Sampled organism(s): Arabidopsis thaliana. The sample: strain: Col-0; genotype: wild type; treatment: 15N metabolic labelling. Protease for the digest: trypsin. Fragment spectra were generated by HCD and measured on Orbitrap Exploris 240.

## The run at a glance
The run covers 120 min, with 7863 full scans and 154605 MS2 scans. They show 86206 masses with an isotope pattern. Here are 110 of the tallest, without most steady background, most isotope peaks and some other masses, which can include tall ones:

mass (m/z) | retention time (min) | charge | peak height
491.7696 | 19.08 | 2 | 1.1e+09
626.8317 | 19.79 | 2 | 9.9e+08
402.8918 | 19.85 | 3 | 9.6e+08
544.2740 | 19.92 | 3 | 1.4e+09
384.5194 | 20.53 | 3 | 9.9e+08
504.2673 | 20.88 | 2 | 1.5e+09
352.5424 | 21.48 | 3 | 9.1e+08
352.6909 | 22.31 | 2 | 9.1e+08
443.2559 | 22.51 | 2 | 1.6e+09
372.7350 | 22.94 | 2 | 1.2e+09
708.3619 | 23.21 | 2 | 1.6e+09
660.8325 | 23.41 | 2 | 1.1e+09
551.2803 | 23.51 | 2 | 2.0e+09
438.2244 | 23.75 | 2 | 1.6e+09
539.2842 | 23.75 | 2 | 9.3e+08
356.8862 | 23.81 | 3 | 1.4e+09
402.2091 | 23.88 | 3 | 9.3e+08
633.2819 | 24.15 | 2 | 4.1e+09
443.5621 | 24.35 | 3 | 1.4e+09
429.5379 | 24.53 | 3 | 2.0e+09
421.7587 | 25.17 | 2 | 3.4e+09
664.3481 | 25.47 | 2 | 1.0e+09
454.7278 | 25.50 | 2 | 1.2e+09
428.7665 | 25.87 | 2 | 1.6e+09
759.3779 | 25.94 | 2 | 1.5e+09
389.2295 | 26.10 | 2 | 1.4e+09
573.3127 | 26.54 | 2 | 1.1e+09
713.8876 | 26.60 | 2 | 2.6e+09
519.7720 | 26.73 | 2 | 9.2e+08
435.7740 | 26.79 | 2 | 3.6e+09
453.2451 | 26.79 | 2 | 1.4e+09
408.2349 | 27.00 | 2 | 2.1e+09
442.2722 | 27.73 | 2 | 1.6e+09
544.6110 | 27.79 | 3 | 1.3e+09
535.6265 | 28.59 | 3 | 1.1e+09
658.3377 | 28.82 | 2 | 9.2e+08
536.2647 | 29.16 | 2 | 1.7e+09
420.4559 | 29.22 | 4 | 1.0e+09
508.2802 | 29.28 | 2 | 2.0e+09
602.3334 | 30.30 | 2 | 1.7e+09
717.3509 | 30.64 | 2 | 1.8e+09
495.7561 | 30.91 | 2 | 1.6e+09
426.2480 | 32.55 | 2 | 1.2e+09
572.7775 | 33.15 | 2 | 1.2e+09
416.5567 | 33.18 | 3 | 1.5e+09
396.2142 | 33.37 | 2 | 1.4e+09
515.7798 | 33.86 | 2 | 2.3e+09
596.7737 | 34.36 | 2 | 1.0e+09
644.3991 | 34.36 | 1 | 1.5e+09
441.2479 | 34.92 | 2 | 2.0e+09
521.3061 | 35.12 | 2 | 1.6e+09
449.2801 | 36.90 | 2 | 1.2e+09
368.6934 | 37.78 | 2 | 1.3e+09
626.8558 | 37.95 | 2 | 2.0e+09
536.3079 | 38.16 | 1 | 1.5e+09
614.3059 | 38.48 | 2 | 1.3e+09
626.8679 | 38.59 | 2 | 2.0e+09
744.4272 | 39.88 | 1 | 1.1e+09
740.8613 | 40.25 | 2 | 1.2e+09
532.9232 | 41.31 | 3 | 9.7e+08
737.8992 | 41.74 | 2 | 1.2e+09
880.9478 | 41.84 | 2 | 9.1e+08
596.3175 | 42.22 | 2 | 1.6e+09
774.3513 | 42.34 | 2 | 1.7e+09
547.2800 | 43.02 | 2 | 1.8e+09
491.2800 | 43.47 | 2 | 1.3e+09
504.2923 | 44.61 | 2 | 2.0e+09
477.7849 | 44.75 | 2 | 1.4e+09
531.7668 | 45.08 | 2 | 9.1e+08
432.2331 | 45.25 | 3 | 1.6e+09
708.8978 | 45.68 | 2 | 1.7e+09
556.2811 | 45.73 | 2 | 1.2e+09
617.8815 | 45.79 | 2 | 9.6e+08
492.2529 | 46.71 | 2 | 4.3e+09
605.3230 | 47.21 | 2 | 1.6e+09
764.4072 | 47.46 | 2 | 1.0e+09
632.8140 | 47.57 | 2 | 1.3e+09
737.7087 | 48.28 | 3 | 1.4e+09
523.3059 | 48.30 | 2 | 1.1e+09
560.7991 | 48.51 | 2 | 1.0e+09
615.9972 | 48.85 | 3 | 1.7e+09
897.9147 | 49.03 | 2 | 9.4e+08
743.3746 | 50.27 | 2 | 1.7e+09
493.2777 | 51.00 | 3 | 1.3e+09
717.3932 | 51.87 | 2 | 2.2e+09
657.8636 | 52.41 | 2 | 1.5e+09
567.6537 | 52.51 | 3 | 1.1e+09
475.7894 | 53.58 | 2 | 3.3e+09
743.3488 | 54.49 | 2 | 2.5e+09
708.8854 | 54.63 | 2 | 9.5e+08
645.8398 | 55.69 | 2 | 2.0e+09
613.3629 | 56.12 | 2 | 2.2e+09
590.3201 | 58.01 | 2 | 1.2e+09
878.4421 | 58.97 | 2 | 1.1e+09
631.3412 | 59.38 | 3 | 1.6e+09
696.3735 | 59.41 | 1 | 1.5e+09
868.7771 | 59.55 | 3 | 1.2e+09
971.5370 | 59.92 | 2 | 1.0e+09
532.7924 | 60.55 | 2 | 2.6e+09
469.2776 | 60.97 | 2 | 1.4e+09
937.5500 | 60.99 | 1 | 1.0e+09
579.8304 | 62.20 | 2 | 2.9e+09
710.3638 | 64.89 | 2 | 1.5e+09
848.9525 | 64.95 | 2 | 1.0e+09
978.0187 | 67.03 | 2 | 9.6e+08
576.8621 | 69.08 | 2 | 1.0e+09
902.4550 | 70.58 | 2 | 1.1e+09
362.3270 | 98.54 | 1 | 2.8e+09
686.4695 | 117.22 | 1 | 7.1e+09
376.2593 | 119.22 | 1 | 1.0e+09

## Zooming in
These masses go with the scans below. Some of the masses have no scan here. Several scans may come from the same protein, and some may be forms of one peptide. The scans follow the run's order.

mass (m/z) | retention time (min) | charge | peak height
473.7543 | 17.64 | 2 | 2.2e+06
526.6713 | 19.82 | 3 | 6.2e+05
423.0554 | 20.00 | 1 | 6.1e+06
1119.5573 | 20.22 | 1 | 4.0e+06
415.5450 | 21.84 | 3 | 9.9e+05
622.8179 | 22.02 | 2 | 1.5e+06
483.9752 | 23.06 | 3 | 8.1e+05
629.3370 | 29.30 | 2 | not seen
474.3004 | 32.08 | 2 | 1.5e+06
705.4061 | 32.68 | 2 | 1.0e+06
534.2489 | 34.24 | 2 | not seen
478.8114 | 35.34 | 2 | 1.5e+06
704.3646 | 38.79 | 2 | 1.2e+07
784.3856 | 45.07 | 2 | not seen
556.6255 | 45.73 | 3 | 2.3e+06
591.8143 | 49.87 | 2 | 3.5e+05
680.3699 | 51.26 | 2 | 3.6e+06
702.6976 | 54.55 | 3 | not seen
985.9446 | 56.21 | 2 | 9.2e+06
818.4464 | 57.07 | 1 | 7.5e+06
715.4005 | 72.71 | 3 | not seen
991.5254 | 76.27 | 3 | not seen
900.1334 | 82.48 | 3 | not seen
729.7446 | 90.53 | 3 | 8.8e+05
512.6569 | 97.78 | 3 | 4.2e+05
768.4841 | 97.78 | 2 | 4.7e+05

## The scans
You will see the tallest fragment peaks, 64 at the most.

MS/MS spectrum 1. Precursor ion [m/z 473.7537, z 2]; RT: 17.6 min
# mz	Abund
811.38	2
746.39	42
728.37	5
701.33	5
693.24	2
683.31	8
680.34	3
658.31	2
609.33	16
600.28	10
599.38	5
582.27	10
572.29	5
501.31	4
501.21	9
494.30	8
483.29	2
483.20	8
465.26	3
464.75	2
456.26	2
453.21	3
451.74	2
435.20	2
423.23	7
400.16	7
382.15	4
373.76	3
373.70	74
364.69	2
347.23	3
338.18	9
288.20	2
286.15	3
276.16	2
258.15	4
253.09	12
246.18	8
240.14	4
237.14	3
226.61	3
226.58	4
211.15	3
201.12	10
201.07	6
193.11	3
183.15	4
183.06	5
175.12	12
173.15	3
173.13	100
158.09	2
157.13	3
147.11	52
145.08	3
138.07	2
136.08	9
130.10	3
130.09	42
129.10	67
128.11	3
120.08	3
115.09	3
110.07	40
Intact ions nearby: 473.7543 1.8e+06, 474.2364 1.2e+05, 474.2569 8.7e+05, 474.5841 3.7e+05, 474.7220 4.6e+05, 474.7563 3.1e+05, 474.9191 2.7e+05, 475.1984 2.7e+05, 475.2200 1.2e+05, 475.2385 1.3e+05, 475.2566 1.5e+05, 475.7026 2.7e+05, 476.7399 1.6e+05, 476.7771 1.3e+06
ID: TVHDFTVK - 99%
From: Phospholipid hydroperoxide glutathione peroxidase 1, chloroplastic (GPX1, P52032)
What each peak is: 110.07 Imm-H, 120.08 Imm-F, 129.10 y_1-H2O, 130.09 y_1-NH3, 147.11 y_1, 173.13 a_2, 201.12 b_2, 237.14 internal-VH, 246.18 y_2, 253.09 internal-HD, 338.18 b_3, 347.23 y_3, 364.69 y_6-H2O++, 373.70 y_6++, 400.16 internal-HDF, 423.23 y_7++, 435.20 b_4-H2O, 453.21 b_4, 464.75 precursor-H2O++, 494.30 y_4, 501.21 internal-HDFT, 572.29 a_5, 582.27 b_5-H2O, 600.28 b_5, 609.33 y_5, 683.31 b_6-H2O, 701.33 b_6, 728.37 y_6-H2O, 746.39 y_6

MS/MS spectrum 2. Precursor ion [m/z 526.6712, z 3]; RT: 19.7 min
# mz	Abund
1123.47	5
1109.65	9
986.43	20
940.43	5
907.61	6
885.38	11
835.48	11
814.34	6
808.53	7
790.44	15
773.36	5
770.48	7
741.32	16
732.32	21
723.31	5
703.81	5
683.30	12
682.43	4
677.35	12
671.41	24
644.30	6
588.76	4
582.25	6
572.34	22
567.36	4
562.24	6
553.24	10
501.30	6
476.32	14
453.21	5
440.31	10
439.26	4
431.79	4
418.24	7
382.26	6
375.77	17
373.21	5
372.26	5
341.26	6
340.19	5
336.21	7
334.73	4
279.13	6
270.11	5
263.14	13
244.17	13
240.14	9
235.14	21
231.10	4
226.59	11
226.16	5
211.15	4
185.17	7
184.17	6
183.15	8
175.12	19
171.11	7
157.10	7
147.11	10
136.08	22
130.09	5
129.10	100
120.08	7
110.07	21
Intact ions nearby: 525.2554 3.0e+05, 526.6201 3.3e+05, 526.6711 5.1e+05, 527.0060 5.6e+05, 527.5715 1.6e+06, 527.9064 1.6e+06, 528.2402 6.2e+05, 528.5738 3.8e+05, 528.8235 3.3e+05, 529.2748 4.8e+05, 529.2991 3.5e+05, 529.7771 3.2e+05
ID: KVIKPELVVAEKPK - 99%
From: Protein RETICULATA-RELATED 6, chloroplastic (RER6, Q8RWG3)
What each peak is: 129.10 y_1-H2O, 130.09 y_1-NH3, 147.11 y_1, 211.15 b_2-NH3, 226.16 y_2-H2O, 244.17 y_2, 336.21 y_6++, 341.26 b_3, 372.26 y_3, 501.30 y_4, 572.34 y_5, 671.41 y_6, 770.48 y_7, 808.53 b_7, 907.61 b_8, 1109.65 y_10

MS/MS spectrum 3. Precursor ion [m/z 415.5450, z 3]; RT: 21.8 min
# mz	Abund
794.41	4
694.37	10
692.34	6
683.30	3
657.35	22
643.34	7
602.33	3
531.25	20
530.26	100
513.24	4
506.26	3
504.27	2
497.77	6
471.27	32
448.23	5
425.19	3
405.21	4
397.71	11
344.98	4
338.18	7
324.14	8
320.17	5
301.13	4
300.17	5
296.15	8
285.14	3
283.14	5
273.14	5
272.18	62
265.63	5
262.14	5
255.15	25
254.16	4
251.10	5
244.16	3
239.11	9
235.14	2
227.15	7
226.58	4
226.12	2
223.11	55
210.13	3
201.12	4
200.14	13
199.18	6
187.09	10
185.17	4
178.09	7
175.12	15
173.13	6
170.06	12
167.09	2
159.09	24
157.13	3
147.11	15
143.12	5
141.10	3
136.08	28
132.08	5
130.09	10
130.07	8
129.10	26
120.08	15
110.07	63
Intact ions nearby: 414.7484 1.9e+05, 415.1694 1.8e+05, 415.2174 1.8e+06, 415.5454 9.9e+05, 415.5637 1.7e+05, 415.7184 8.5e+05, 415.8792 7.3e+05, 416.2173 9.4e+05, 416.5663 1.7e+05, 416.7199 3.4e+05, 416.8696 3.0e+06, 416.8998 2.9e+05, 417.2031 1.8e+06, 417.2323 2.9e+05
ID: SYVTHWPAQR - 99%
From: Protein RETICULATA-RELATED 6, chloroplastic (RER6, Q8RWG3)
What each peak is: 110.07 Imm-H, 136.08 Imm-Y, 159.09 Imm-W, 175.12 y_1, 223.11 a_2, 251.10 b_2, 320.17 internal-VTH-H2O, 338.18 internal-VTH, 397.71 y_6++, 425.19 internal-THW, 448.23 y_7++, 471.27 y_4, 497.77 y_8++, 657.35 y_5, 794.41 y_6

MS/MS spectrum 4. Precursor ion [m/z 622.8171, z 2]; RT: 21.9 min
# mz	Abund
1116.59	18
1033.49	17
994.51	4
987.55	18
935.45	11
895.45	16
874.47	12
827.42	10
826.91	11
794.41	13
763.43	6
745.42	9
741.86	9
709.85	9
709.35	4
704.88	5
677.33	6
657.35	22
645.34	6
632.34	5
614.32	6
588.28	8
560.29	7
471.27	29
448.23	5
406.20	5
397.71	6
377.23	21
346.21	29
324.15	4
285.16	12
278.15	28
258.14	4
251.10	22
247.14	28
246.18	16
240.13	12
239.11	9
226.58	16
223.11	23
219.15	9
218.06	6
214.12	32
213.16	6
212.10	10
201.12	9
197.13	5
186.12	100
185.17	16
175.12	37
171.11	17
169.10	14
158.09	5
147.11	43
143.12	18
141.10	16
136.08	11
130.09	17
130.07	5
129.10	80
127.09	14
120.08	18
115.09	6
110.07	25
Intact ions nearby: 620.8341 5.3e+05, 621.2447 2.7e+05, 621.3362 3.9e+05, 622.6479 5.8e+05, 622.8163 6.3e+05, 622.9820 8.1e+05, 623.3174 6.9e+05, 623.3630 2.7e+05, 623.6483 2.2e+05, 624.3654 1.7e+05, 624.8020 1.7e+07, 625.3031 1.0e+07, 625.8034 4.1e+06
The same neutral mass as scan 3, at another charge and at about the same time. Shared peaks include scan 3's b_2, y_1, y_4, y_5, y_6, y_6++ and y_7++.
ID: SYVTHWPAQR - 99%
From: Protein RETICULATA-RELATED 6, chloroplastic (RER6, Q8RWG3)
What each peak is: 110.07 Imm-H, 136.08 Imm-Y, 158.09 y_1-NH3, 175.12 y_1, 223.11 a_2, 251.10 b_2, 397.71 y_6++, 448.23 y_7++, 471.27 y_4, 560.29 a_5, 588.28 b_5, 657.35 y_5, 794.41 y_6, 895.45 y_7, 994.51 y_8

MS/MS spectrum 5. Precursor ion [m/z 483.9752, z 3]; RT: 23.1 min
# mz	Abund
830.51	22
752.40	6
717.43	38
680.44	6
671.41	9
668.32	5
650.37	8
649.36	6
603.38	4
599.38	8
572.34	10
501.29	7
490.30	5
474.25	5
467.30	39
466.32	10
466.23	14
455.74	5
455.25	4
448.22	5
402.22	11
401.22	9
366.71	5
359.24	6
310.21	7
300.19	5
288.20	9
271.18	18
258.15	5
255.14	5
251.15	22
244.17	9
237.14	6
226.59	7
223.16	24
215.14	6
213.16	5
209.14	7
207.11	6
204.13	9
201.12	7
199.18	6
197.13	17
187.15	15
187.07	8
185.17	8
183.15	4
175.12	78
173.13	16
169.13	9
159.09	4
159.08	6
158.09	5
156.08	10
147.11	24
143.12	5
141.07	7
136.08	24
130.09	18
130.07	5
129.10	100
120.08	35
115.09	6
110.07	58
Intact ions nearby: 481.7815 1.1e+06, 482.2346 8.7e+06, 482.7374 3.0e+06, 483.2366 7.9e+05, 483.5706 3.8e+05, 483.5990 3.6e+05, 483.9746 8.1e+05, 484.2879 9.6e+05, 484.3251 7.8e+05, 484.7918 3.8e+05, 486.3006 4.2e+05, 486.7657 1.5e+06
Against scan 2, the neutral mass is about 128.09 Da lighter. The peaks in common include scan 2's y_1, y_2, y_5 and y_6. Shifted by that mass: that scan's b_7 to 680.44 (b_6 here).
ID: VIKPELVVAEKPK - 90%
From: Protein RETICULATA-RELATED 6, chloroplastic (RER6, Q8RWG3)
What each peak is: 129.10 y_1-H2O, 130.09 y_1-NH3, 147.11 y_1, 185.17 a_2, 213.16 b_2, 244.17 y_2, 572.34 y_5, 671.41 y_6, 680.44 b_6

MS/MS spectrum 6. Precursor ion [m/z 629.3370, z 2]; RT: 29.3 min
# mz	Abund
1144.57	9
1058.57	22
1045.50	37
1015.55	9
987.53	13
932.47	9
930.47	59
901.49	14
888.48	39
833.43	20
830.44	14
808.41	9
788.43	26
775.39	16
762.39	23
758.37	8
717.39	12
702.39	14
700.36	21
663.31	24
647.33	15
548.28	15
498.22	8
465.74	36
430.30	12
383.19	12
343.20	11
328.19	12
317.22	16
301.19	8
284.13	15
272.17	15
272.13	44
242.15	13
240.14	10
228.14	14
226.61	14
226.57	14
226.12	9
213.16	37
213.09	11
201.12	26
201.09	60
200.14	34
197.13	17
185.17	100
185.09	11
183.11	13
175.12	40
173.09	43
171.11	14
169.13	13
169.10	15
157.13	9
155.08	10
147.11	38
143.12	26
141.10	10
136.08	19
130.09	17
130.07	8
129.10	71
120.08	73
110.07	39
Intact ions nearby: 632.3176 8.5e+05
ID: IVDPAVDC[+57.0215]IQK - 90%
From: Brefeldin A-inhibited guanine nucleotide-exchange protein 3 (BIG3, Q9LPC5)
What each peak is: 129.10 y_1-H2O, 130.09 y_1-NH3, 147.11 y_1, 185.17 a_2, 213.16 b_2, 284.13 internal-DPA, 328.19 b_3, 383.19 internal-VDPA, 465.74 y_8++, 548.28 y_4, 663.31 y_5, 762.39 y_6, 833.43 y_7, 930.47 y_8, 1045.50 y_9, 1144.57 y_10

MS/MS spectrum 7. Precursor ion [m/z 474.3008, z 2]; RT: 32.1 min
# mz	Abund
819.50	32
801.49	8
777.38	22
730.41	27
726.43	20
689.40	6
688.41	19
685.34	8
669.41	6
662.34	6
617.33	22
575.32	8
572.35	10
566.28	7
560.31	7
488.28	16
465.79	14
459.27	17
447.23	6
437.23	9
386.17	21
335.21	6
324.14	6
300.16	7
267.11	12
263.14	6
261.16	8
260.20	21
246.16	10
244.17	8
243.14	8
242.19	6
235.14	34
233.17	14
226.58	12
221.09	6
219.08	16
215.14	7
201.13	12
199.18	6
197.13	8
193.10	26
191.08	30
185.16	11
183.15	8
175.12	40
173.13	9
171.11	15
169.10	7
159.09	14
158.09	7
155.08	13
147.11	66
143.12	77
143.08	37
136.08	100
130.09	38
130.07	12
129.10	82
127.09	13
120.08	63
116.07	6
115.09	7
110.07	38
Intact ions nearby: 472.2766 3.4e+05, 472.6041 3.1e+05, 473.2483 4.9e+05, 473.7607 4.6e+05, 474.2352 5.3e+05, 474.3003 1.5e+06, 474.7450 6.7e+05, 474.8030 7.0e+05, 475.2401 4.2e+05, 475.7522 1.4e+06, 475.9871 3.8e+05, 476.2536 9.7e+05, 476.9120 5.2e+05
ID: KGIEFLIK - 99%
From: Brefeldin A-inhibited guanine nucleotide-exchange protein 3 (BIG3, Q9LPC5)
What each peak is: 120.08 Imm-F, 129.10 y_1-H2O, 130.09 y_1-NH3, 147.11 y_1, 169.10 b_2-NH3, 242.19 y_2-H2O, 260.20 y_2, 300.16 internal-GIE, 447.23 internal-GIEF, 465.79 precursor-NH3++, 575.32 b_5, 688.41 b_6, 801.49 b_7, 819.50 y_7

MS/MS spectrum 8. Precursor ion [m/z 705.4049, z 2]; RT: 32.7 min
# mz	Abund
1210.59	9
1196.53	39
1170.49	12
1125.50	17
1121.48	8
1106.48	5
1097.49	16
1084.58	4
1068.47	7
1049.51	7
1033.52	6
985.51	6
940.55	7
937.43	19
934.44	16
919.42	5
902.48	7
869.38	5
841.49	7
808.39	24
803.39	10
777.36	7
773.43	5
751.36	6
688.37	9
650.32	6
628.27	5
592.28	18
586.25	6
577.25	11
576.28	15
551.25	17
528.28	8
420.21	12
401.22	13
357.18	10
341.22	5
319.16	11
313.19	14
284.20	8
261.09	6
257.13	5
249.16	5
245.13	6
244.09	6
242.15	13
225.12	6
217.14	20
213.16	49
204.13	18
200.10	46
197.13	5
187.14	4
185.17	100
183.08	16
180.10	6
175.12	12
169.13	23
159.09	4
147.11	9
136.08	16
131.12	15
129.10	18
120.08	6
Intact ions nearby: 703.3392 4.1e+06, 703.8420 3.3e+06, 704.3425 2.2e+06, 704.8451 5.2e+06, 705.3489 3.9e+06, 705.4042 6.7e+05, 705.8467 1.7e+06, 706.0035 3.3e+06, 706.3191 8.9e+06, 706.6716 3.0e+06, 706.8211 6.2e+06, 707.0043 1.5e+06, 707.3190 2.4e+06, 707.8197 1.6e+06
ID: KNQVVVLLDPER - 90%
From: Protein RETICULATA-RELATED 6, chloroplastic (RER6, Q8RWG3)
What each peak is: 175.12 y_1, 401.22 y_3, 841.49 y_7, 940.55 y_8
Likely co-fragmented peptide: LQDWYNPGSM[+15.9949]GK, 2+, precursor 706.32. Ions: 147.11 y_1, 204.13 y_2, 242.15 b_2, 357.18 b_3, 592.28 y_6, 869.38 y_8, 1170.49 y_10

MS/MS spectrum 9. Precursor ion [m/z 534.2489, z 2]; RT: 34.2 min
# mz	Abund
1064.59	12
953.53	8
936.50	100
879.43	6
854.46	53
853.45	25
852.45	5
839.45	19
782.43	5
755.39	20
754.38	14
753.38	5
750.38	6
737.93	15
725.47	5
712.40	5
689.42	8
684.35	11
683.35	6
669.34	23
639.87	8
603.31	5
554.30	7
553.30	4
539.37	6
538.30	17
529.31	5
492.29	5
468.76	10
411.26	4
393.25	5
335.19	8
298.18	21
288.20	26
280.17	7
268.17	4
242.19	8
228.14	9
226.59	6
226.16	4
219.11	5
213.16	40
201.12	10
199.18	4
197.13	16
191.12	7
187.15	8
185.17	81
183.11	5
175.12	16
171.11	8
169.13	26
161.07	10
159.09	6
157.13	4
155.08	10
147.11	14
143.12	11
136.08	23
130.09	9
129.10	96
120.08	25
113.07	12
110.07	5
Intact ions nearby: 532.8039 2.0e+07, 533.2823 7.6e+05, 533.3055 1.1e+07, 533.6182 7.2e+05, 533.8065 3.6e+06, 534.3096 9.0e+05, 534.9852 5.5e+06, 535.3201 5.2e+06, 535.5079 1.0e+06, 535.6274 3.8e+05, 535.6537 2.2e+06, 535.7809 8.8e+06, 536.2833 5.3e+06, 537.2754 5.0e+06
ID: GMEFDEAIR - 90%
From: Brefeldin A-inhibited guanine nucleotide-exchange protein 3 (BIG3, Q9LPC5) (or a close relative)
What each peak is: 120.08 Imm-F, 161.07 a_2, 175.12 y_1, 288.20 y_2, 603.31 y_5, 750.38 y_6, 879.43 y_7
Likely co-fragmented peptide: LVVAEFATSK, 2+, precursor 532.81. Ions: 147.11 y_1, 213.16 b_2, 335.19 y_3, 553.30 y_5, 753.38 y_7, 852.45 y_8

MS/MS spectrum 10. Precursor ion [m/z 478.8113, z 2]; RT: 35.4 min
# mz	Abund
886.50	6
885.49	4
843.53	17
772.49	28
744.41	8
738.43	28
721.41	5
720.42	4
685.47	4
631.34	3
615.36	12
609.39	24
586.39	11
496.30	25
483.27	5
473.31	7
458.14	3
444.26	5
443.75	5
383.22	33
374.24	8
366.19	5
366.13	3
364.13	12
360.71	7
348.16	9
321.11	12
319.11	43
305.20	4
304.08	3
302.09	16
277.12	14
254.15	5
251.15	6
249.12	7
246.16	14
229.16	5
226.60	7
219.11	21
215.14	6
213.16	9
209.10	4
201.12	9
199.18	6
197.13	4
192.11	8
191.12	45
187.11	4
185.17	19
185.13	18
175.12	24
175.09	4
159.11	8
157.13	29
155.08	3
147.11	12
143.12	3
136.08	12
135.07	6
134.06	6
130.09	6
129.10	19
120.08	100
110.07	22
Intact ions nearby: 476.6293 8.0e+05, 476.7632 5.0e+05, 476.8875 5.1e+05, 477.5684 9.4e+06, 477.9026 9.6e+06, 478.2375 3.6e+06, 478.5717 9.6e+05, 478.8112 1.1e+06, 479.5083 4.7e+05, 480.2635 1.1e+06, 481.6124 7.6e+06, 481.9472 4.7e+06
ID: IASVIVGGLK - 99%
From: Protein RETICULATA-RELATED 6, chloroplastic (RER6, Q8RWG3)
What each peak is: 129.10 y_1-H2O, 130.09 y_1-NH3, 147.11 y_1, 157.13 a_2, 185.13 b_2, 254.15 b_3-H2O, 374.24 y_4, 473.31 y_5, 586.39 y_6, 685.47 y_7, 772.49 y_8, 843.53 y_9

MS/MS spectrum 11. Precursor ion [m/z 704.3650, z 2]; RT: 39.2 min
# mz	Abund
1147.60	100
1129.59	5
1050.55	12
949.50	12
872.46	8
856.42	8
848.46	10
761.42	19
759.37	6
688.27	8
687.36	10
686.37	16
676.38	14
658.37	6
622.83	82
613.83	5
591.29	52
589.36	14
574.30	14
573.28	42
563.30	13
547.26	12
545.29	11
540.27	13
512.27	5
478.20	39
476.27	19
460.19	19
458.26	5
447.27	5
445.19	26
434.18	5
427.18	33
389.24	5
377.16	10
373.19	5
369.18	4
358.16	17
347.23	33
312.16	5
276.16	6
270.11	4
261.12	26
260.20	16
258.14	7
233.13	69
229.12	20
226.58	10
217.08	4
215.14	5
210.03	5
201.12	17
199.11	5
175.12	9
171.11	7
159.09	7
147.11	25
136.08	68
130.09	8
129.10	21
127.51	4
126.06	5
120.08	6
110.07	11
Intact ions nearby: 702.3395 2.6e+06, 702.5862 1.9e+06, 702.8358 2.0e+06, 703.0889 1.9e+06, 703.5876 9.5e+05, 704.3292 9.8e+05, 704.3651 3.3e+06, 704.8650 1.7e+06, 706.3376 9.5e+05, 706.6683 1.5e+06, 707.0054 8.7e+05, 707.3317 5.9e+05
ID: YPPTTSPFQIEK - 99%
From: Phospholipid hydroperoxide glutathione peroxidase 1, chloroplastic (GPX1, P52032) (or a close relative)
What each peak is: 120.08 Imm-F, 129.10 y_1-H2O, 130.09 y_1-NH3, 136.08 Imm-Y, 147.11 y_1, 171.11 internal-PT-CO, 199.11 internal-PT, 233.13 a_2, 258.14 y_2-H2O, 261.12 b_2, 276.16 y_2, 373.19 internal-PFQ, 389.24 y_3, 574.30 y_10++, 613.83 y_11-H2O++, 622.83 y_11++, 761.42 y_6, 848.46 y_7, 949.50 y_8, 1050.55 y_9, 1129.59 y_10-H2O, 1147.60 y_10

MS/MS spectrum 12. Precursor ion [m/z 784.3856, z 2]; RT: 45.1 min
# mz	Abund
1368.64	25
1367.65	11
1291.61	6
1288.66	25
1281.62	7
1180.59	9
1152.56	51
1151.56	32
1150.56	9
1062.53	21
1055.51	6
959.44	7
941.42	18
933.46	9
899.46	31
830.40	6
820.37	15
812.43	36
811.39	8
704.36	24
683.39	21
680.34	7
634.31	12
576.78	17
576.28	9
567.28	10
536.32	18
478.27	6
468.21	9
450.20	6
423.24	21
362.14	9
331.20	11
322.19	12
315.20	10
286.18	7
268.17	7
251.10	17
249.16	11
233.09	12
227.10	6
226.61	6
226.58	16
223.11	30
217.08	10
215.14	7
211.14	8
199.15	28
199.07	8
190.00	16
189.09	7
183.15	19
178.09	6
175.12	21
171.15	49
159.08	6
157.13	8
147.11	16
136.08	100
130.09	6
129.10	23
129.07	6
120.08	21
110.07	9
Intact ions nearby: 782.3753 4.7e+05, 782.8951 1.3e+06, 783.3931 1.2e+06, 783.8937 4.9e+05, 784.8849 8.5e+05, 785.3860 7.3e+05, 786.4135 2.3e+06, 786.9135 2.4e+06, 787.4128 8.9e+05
ID: IYDATAIGEPMAMGK - 90%
From: Protein RETICULATA-RELATED 6, chloroplastic (RER6, Q8RWG3)
What each peak is: 129.10 y_1-H2O, 130.09 y_1-NH3, 136.08 Imm-Y, 147.11 y_1, 249.16 a_2, 634.31 y_6, 820.37 y_8, 933.46 y_9, 1291.61 y_13

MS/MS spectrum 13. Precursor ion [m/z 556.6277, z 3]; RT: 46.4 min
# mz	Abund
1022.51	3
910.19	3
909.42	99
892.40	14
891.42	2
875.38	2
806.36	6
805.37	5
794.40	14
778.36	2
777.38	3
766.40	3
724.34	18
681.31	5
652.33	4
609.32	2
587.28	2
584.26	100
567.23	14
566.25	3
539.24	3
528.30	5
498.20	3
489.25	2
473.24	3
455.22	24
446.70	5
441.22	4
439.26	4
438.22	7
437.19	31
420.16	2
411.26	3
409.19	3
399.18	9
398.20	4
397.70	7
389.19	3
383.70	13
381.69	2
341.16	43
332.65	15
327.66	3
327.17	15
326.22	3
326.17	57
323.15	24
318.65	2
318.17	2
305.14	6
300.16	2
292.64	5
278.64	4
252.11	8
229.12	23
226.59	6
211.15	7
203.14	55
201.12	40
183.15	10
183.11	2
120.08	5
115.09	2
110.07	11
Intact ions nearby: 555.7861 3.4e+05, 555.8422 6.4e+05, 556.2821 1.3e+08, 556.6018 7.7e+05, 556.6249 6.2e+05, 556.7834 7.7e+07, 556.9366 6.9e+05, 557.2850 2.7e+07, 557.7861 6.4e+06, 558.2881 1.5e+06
ID: unknown

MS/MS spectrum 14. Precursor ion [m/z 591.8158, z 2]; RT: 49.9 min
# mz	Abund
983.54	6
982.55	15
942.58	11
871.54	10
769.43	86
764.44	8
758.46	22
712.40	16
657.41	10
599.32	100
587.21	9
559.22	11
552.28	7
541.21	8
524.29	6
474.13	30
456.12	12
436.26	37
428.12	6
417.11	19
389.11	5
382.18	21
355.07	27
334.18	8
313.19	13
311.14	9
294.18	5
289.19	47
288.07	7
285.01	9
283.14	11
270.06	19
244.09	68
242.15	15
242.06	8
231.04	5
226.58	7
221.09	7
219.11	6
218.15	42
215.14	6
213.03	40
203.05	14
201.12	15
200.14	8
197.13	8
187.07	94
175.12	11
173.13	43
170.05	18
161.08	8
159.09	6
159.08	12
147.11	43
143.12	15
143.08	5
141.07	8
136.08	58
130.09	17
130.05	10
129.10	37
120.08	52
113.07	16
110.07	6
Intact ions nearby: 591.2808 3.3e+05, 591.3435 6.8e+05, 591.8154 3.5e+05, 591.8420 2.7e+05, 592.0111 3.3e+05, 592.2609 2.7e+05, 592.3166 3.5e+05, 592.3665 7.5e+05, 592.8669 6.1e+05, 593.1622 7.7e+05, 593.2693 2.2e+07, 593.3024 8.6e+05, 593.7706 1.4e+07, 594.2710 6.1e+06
ID: none found

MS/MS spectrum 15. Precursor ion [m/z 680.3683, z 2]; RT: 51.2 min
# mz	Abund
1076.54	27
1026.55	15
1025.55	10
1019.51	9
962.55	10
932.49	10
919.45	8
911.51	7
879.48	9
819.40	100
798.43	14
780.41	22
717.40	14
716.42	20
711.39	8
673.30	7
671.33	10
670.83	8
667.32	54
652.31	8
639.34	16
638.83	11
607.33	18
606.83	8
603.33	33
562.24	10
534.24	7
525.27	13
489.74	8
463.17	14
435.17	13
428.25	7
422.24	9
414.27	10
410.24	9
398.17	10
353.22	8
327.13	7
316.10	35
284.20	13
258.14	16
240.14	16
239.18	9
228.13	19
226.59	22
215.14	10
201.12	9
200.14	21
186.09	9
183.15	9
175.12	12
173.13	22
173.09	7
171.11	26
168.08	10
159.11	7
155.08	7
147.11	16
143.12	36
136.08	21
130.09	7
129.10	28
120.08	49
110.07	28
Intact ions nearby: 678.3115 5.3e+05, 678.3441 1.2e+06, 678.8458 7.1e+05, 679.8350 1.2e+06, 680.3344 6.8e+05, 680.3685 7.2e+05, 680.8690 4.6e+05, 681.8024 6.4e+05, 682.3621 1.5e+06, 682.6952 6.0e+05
ID: GLLGSIPDNAFQK - 99%
From: Protein RETICULATA-RELATED 6, chloroplastic (RER6, Q8RWG3) (or a close relative)
What each peak is: 120.08 Imm-F, 129.10 y_1-H2O, 130.09 y_1-NH3, 143.12 a_2, 147.11 y_1, 171.11 b_2, 258.14 y_2-NH3, 284.20 b_3, 327.13 internal-PDN, 398.17 internal-PDNA, 410.24 b_5-H2O, 422.24 y_3, 428.25 b_5, 607.33 y_5, 673.30 internal-PDNAFQ, 819.40 y_7, 932.49 y_8, 1019.51 y_9, 1076.54 y_10

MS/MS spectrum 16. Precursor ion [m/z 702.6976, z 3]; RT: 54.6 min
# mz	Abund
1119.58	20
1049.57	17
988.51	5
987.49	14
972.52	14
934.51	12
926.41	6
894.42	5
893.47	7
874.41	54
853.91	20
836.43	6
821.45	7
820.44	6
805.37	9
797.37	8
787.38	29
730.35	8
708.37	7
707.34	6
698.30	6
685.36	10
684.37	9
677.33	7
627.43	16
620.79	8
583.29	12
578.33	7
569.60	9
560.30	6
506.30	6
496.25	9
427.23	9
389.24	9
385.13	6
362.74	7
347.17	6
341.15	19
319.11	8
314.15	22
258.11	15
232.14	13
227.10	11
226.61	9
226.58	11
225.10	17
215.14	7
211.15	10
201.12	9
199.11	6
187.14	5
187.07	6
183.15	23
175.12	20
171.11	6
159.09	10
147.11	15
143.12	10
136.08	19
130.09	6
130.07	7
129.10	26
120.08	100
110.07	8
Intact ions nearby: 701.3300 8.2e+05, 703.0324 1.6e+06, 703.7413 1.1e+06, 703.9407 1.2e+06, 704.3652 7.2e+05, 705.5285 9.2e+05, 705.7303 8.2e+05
ID: KLYTPPAGSGFISGFSSFSR - 90%
From: Protein RETICULATA-RELATED 6, chloroplastic (RER6, Q8RWG3)
What each peak is: 120.08 Imm-F, 136.08 Imm-Y, 175.12 y_1, 496.25 y_4, 506.30 b_4, 560.30 b_11++, 583.29 y_5, 730.35 y_6, 787.38 y_7, 874.41 y_8, 972.52 b_10, 987.49 y_9, 1119.58 b_11

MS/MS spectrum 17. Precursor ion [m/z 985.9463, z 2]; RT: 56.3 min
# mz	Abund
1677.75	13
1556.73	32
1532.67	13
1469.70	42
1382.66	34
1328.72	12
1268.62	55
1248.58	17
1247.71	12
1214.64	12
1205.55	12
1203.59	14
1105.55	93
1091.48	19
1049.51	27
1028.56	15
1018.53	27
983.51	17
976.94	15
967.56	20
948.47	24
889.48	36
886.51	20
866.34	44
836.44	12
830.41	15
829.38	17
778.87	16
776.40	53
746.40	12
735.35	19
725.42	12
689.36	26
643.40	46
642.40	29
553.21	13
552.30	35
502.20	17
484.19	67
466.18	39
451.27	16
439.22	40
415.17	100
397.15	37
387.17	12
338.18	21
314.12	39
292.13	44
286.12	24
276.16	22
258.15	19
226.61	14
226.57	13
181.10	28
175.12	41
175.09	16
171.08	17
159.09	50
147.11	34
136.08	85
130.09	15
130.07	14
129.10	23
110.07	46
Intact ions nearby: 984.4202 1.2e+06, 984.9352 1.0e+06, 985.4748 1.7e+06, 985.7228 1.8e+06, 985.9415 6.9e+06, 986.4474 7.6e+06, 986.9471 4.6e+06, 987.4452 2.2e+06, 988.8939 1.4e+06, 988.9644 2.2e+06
ID: C[+39.9949]GLTSSNYSELSHLYEK - 70%
From: Phospholipid hydroperoxide glutathione peroxidase 1, chloroplastic (GPX1, P52032), if the peptide is right
What each peak is: 110.07 Imm-H, 129.10 y_1-H2O, 130.09 y_1-NH3, 136.08 Imm-Y, 147.11 y_1, 258.15 y_2-H2O, 276.16 y_2, 286.12 a_3, 314.12 b_3, 338.18 internal-LSH, 387.17 a_4, 397.15 b_4-H2O, 415.17 b_4, 439.22 y_3, 451.27 internal-LSHL, 484.19 b_5-H2O, 502.20 b_5, 552.30 y_4, 689.36 y_5, 735.35 y_12++, 776.40 y_6, 778.87 y_13++, 866.34 b_8, 889.48 y_7, 976.94 precursor-H2O++, 1018.53 y_8, 1105.55 y_9, 1268.62 y_10, 1382.66 y_11, 1469.70 y_12, 1532.67 b_14, 1556.73 y_13

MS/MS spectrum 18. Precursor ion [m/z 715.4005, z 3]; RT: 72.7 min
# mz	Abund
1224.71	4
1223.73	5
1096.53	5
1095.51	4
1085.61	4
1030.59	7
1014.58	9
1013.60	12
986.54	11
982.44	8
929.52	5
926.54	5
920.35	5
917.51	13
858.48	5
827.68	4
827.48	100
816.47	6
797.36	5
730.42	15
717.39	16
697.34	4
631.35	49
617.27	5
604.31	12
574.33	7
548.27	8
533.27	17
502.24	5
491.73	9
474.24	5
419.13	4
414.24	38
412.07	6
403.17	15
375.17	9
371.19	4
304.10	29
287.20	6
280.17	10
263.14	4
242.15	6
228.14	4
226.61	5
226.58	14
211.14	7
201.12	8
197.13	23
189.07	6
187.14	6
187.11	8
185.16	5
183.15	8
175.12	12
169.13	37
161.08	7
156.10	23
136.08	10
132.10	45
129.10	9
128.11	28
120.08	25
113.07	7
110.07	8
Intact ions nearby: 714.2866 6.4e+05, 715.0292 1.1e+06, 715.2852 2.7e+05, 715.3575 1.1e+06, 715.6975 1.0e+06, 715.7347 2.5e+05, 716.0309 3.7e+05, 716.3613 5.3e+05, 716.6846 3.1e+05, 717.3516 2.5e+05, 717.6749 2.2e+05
ID: LAGVGVVSSFAAVGASNALNIAR - 45%; else LAGVGVVSSFAAVGASNALNLAR - 45%
I/L variants: identical fragment masses.
From: Protein RETICULATA-RELATED 6, chloroplastic (RER6, Q8RWG3)
What each peak is (first sequence): 120.08 Imm-F, 175.12 y_1, 242.15 b_3, 858.48 y_8, 917.51 b_10, 929.52 y_9, 986.54 y_10, 1085.61 y_11

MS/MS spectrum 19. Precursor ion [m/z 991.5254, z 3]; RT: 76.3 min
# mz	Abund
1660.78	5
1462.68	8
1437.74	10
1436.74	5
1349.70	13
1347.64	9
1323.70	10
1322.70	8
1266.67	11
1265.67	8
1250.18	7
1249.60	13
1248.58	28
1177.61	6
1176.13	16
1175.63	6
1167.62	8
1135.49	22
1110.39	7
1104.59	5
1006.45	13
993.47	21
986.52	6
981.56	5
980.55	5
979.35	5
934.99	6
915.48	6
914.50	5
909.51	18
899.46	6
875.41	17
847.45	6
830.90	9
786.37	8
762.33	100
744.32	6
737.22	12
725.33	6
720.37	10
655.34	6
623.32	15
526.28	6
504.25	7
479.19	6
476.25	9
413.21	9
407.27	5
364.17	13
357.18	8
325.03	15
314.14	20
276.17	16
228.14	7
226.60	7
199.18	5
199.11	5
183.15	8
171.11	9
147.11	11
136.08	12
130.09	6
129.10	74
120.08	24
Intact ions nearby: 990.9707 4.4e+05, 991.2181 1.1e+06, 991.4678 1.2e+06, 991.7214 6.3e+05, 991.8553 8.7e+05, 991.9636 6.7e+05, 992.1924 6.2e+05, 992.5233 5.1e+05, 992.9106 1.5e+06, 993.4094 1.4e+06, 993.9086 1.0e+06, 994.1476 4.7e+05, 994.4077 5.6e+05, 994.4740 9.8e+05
ID: FKAEFPIFDKVDVNGPSTAPIYEFLK - 90%
From: Phospholipid hydroperoxide glutathione peroxidase 1, chloroplastic (GPX1, P52032)
What each peak is: 120.08 Imm-F, 129.10 y_1-H2O, 130.09 y_1-NH3, 136.08 Imm-Y, 147.11 y_1, 276.17 b_2, 357.18 internal-PSTA, 407.27 y_3, 476.25 b_4, 623.32 b_5, 720.37 b_6, 909.51 y_7, 980.55 y_8, 981.56 y_8 isotope, 1175.63 y_21++, 1176.13 y_21++ isotope, 1265.67 y_11, 1266.67 y_11 isotope, 1436.74 y_13, 1437.74 b_12

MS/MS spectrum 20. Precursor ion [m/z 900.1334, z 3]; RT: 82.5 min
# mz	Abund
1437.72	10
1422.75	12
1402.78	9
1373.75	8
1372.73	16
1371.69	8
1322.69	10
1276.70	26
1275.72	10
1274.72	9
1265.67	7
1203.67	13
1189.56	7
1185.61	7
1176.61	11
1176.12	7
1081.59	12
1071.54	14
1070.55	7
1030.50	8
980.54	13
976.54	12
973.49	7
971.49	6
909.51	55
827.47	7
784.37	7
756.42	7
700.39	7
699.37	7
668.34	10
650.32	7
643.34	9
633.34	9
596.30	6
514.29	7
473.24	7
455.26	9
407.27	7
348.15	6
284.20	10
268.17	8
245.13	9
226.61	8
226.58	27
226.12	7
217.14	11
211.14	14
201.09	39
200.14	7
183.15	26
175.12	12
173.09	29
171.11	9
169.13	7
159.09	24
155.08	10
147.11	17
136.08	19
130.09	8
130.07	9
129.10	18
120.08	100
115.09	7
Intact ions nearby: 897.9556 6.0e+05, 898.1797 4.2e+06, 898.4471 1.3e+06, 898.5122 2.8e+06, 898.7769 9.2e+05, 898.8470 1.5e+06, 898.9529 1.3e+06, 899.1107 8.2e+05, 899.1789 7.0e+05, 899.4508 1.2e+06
Compared with scan 19, this peptide measures about 274.18 Da lighter. Recurring here: scan 19's y_1, y_3, y_7, y_8 and y_11.
ID: AEFPIFDKVDVN[+0.9840]GPSTAPIYEFLK - 75%; else AEFPIFDKVDVNGPSTAPIYEFLK as its M+1 isotope - 10%
The extra dalton could be deamidation or an isotope peak.
From: Phospholipid hydroperoxide glutathione peroxidase 1, chloroplastic (GPX1, P52032)
What each peak is (first sequence): 120.08 Imm-F, 129.10 y_1-H2O, 130.09 y_1-NH3, 136.08 Imm-Y, 147.11 y_1, 155.08 internal-GP, 173.09 a_2, 183.15 internal-PI-CO, 201.09 b_2, 211.14 internal-PI, 217.14 internal-FP-CO, 245.13 internal-FP, 348.15 b_3, 407.27 y_3, 455.26 y_7++, 473.24 internal-PIFD, 633.34 y_11++, 650.32 internal-PIYEF, 699.37 y_5, 909.51 y_7, 980.54 y_8, 1081.59 y_9, 1176.12 y_21++, 1265.67 y_11, 1322.69 y_12, 1437.72 y_13

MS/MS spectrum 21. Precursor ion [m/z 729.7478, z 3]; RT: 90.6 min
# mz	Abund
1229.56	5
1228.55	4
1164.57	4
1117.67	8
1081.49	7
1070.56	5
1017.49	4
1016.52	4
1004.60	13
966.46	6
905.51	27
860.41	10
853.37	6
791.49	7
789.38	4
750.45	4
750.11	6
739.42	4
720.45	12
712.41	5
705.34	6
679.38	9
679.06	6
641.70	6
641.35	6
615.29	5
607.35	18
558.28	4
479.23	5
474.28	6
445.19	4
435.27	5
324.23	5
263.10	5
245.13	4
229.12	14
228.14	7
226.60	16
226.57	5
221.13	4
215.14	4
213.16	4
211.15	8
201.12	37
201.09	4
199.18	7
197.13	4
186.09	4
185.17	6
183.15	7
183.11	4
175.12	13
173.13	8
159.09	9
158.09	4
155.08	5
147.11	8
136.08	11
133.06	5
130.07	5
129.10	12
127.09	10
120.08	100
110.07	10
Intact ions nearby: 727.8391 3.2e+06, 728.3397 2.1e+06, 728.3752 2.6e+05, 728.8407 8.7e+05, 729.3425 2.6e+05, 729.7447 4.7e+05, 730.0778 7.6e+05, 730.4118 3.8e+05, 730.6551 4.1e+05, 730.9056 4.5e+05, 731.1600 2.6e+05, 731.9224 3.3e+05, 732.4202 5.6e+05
ID: LSDELSSQPLLVNAISFVVR - 90%
From: Protein RETICULATA-RELATED 6, chloroplastic (RER6, Q8RWG3)
What each peak is: 120.08 Imm-F, 158.09 y_1-NH3, 173.13 a_2, 175.12 y_1, 183.11 b_2-H2O, 183.15 internal-PL-CO, 185.17 internal-LV-CO, 186.09 internal-NA, 201.12 b_2, 211.15 internal-PL, 213.16 internal-LV, 324.23 internal-PLL, 445.19 b_4, 558.28 b_5, 607.35 y_5, 720.45 y_6, 791.49 y_7, 860.41 b_8, 905.51 y_8, 1004.60 y_9, 1070.56 b_10, 1117.67 y_10

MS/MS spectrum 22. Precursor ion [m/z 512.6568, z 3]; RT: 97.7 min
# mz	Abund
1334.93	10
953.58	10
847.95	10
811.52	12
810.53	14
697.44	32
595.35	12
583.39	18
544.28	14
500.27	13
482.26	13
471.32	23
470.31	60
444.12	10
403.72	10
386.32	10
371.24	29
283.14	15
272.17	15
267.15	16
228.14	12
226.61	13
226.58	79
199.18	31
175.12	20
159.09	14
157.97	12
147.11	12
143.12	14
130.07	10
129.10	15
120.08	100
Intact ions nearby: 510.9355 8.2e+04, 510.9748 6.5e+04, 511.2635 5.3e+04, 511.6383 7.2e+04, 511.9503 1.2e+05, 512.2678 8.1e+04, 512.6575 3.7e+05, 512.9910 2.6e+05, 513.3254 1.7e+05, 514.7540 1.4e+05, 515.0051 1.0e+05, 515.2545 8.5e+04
ID: LLGLDTILNIVVPR - 99%
From: Brefeldin A-inhibited guanine nucleotide-exchange protein 3 (BIG3, Q9LPC5)
What each peak is: 175.12 y_1, 199.18 a_2, 272.17 y_2, 371.24 y_3, 470.31 y_4, 583.39 y_5, 595.35 b_6-H2O, 697.44 y_6, 810.53 y_7, 953.58 b_9

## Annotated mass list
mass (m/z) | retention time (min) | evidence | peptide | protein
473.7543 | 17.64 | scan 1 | TVHDFTVK | GPX1
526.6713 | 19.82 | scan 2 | KVIKPELVVAEKPK | RER6
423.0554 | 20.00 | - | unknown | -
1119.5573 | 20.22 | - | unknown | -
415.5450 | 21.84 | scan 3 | SYVTHWPAQR | RER6
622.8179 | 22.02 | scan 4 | SYVTHWPAQR | RER6
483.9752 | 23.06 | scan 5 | VIKPELVVAEKPK | RER6
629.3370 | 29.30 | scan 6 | IVDPAVDC[+57.0215]IQK | BIG3
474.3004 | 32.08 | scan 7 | KGIEFLIK | BIG3
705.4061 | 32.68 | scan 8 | KNQVVVLLDPER | RER6
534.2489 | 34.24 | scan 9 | GMEFDEAIR | BIG3 (or a close relative)
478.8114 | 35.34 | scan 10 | IASVIVGGLK | RER6
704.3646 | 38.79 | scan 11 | YPPTTSPFQIEK | GPX1 (or a close relative)
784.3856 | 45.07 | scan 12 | IYDATAIGEPMAMGK | RER6
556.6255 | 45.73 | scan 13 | unknown | -
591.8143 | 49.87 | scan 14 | unknown | -
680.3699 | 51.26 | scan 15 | GLLGSIPDNAFQK | RER6 (or a close relative)
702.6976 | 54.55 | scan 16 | KLYTPPAGSGFISGFSSFSR | RER6
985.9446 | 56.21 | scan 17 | C[+39.9949]GLTSSNYSELSHLYEK (uncertain) | GPX1, if the peptide is right
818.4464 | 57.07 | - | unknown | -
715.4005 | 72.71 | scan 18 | LAGVGVVSSFAAVGASNALNIAR (I or L uncertain) | RER6
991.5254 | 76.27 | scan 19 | FKAEFPIFDKVDVNGPSTAPIYEFLK | GPX1
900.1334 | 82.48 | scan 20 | AEFPIFDKVDVN[+0.9840]GPSTAPIYEFLK (uncertain) | GPX1
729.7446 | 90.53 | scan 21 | LSDELSSQPLLVNAISFVVR | RER6
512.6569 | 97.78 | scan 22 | LLGLDTILNIVVPR | BIG3
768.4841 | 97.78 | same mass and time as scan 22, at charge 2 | LLGLDTILNIVVPR | BIG3

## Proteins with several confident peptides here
- Scans 1, 11, 19 and 20: 4 peptides of Phospholipid hydroperoxide glutathione peroxidase 1, chloroplastic (GPX1, P52032). These scans cover residues 78-85, 162-187 and 217-228 of its 236 residues. 1 of the peptides could also come from a close relative. Scan 17 may belong here too.
- Scans 2, 3, 4, 5, 8, 10, 12, 15, 16, 18 and 21: 10 peptides of Protein RETICULATA-RELATED 6, chloroplastic (RER6, Q8RWG3). These scans cover residues 133-147, 227-236, 281-300, 379-390, 563-575, 588-634 and 668-687 of its 745 residues. 1 of the peptides could also come from a close relative.
- Scans 6, 7, 9 and 22: 4 peptides of Brefeldin A-inhibited guanine nucleotide-exchange protein 3 (BIG3, Q9LPC5). These scans cover residues 97-107, 625-632, 684-692 and 810-823 of its 1750 residues. 1 of the peptides could also come from a close relative.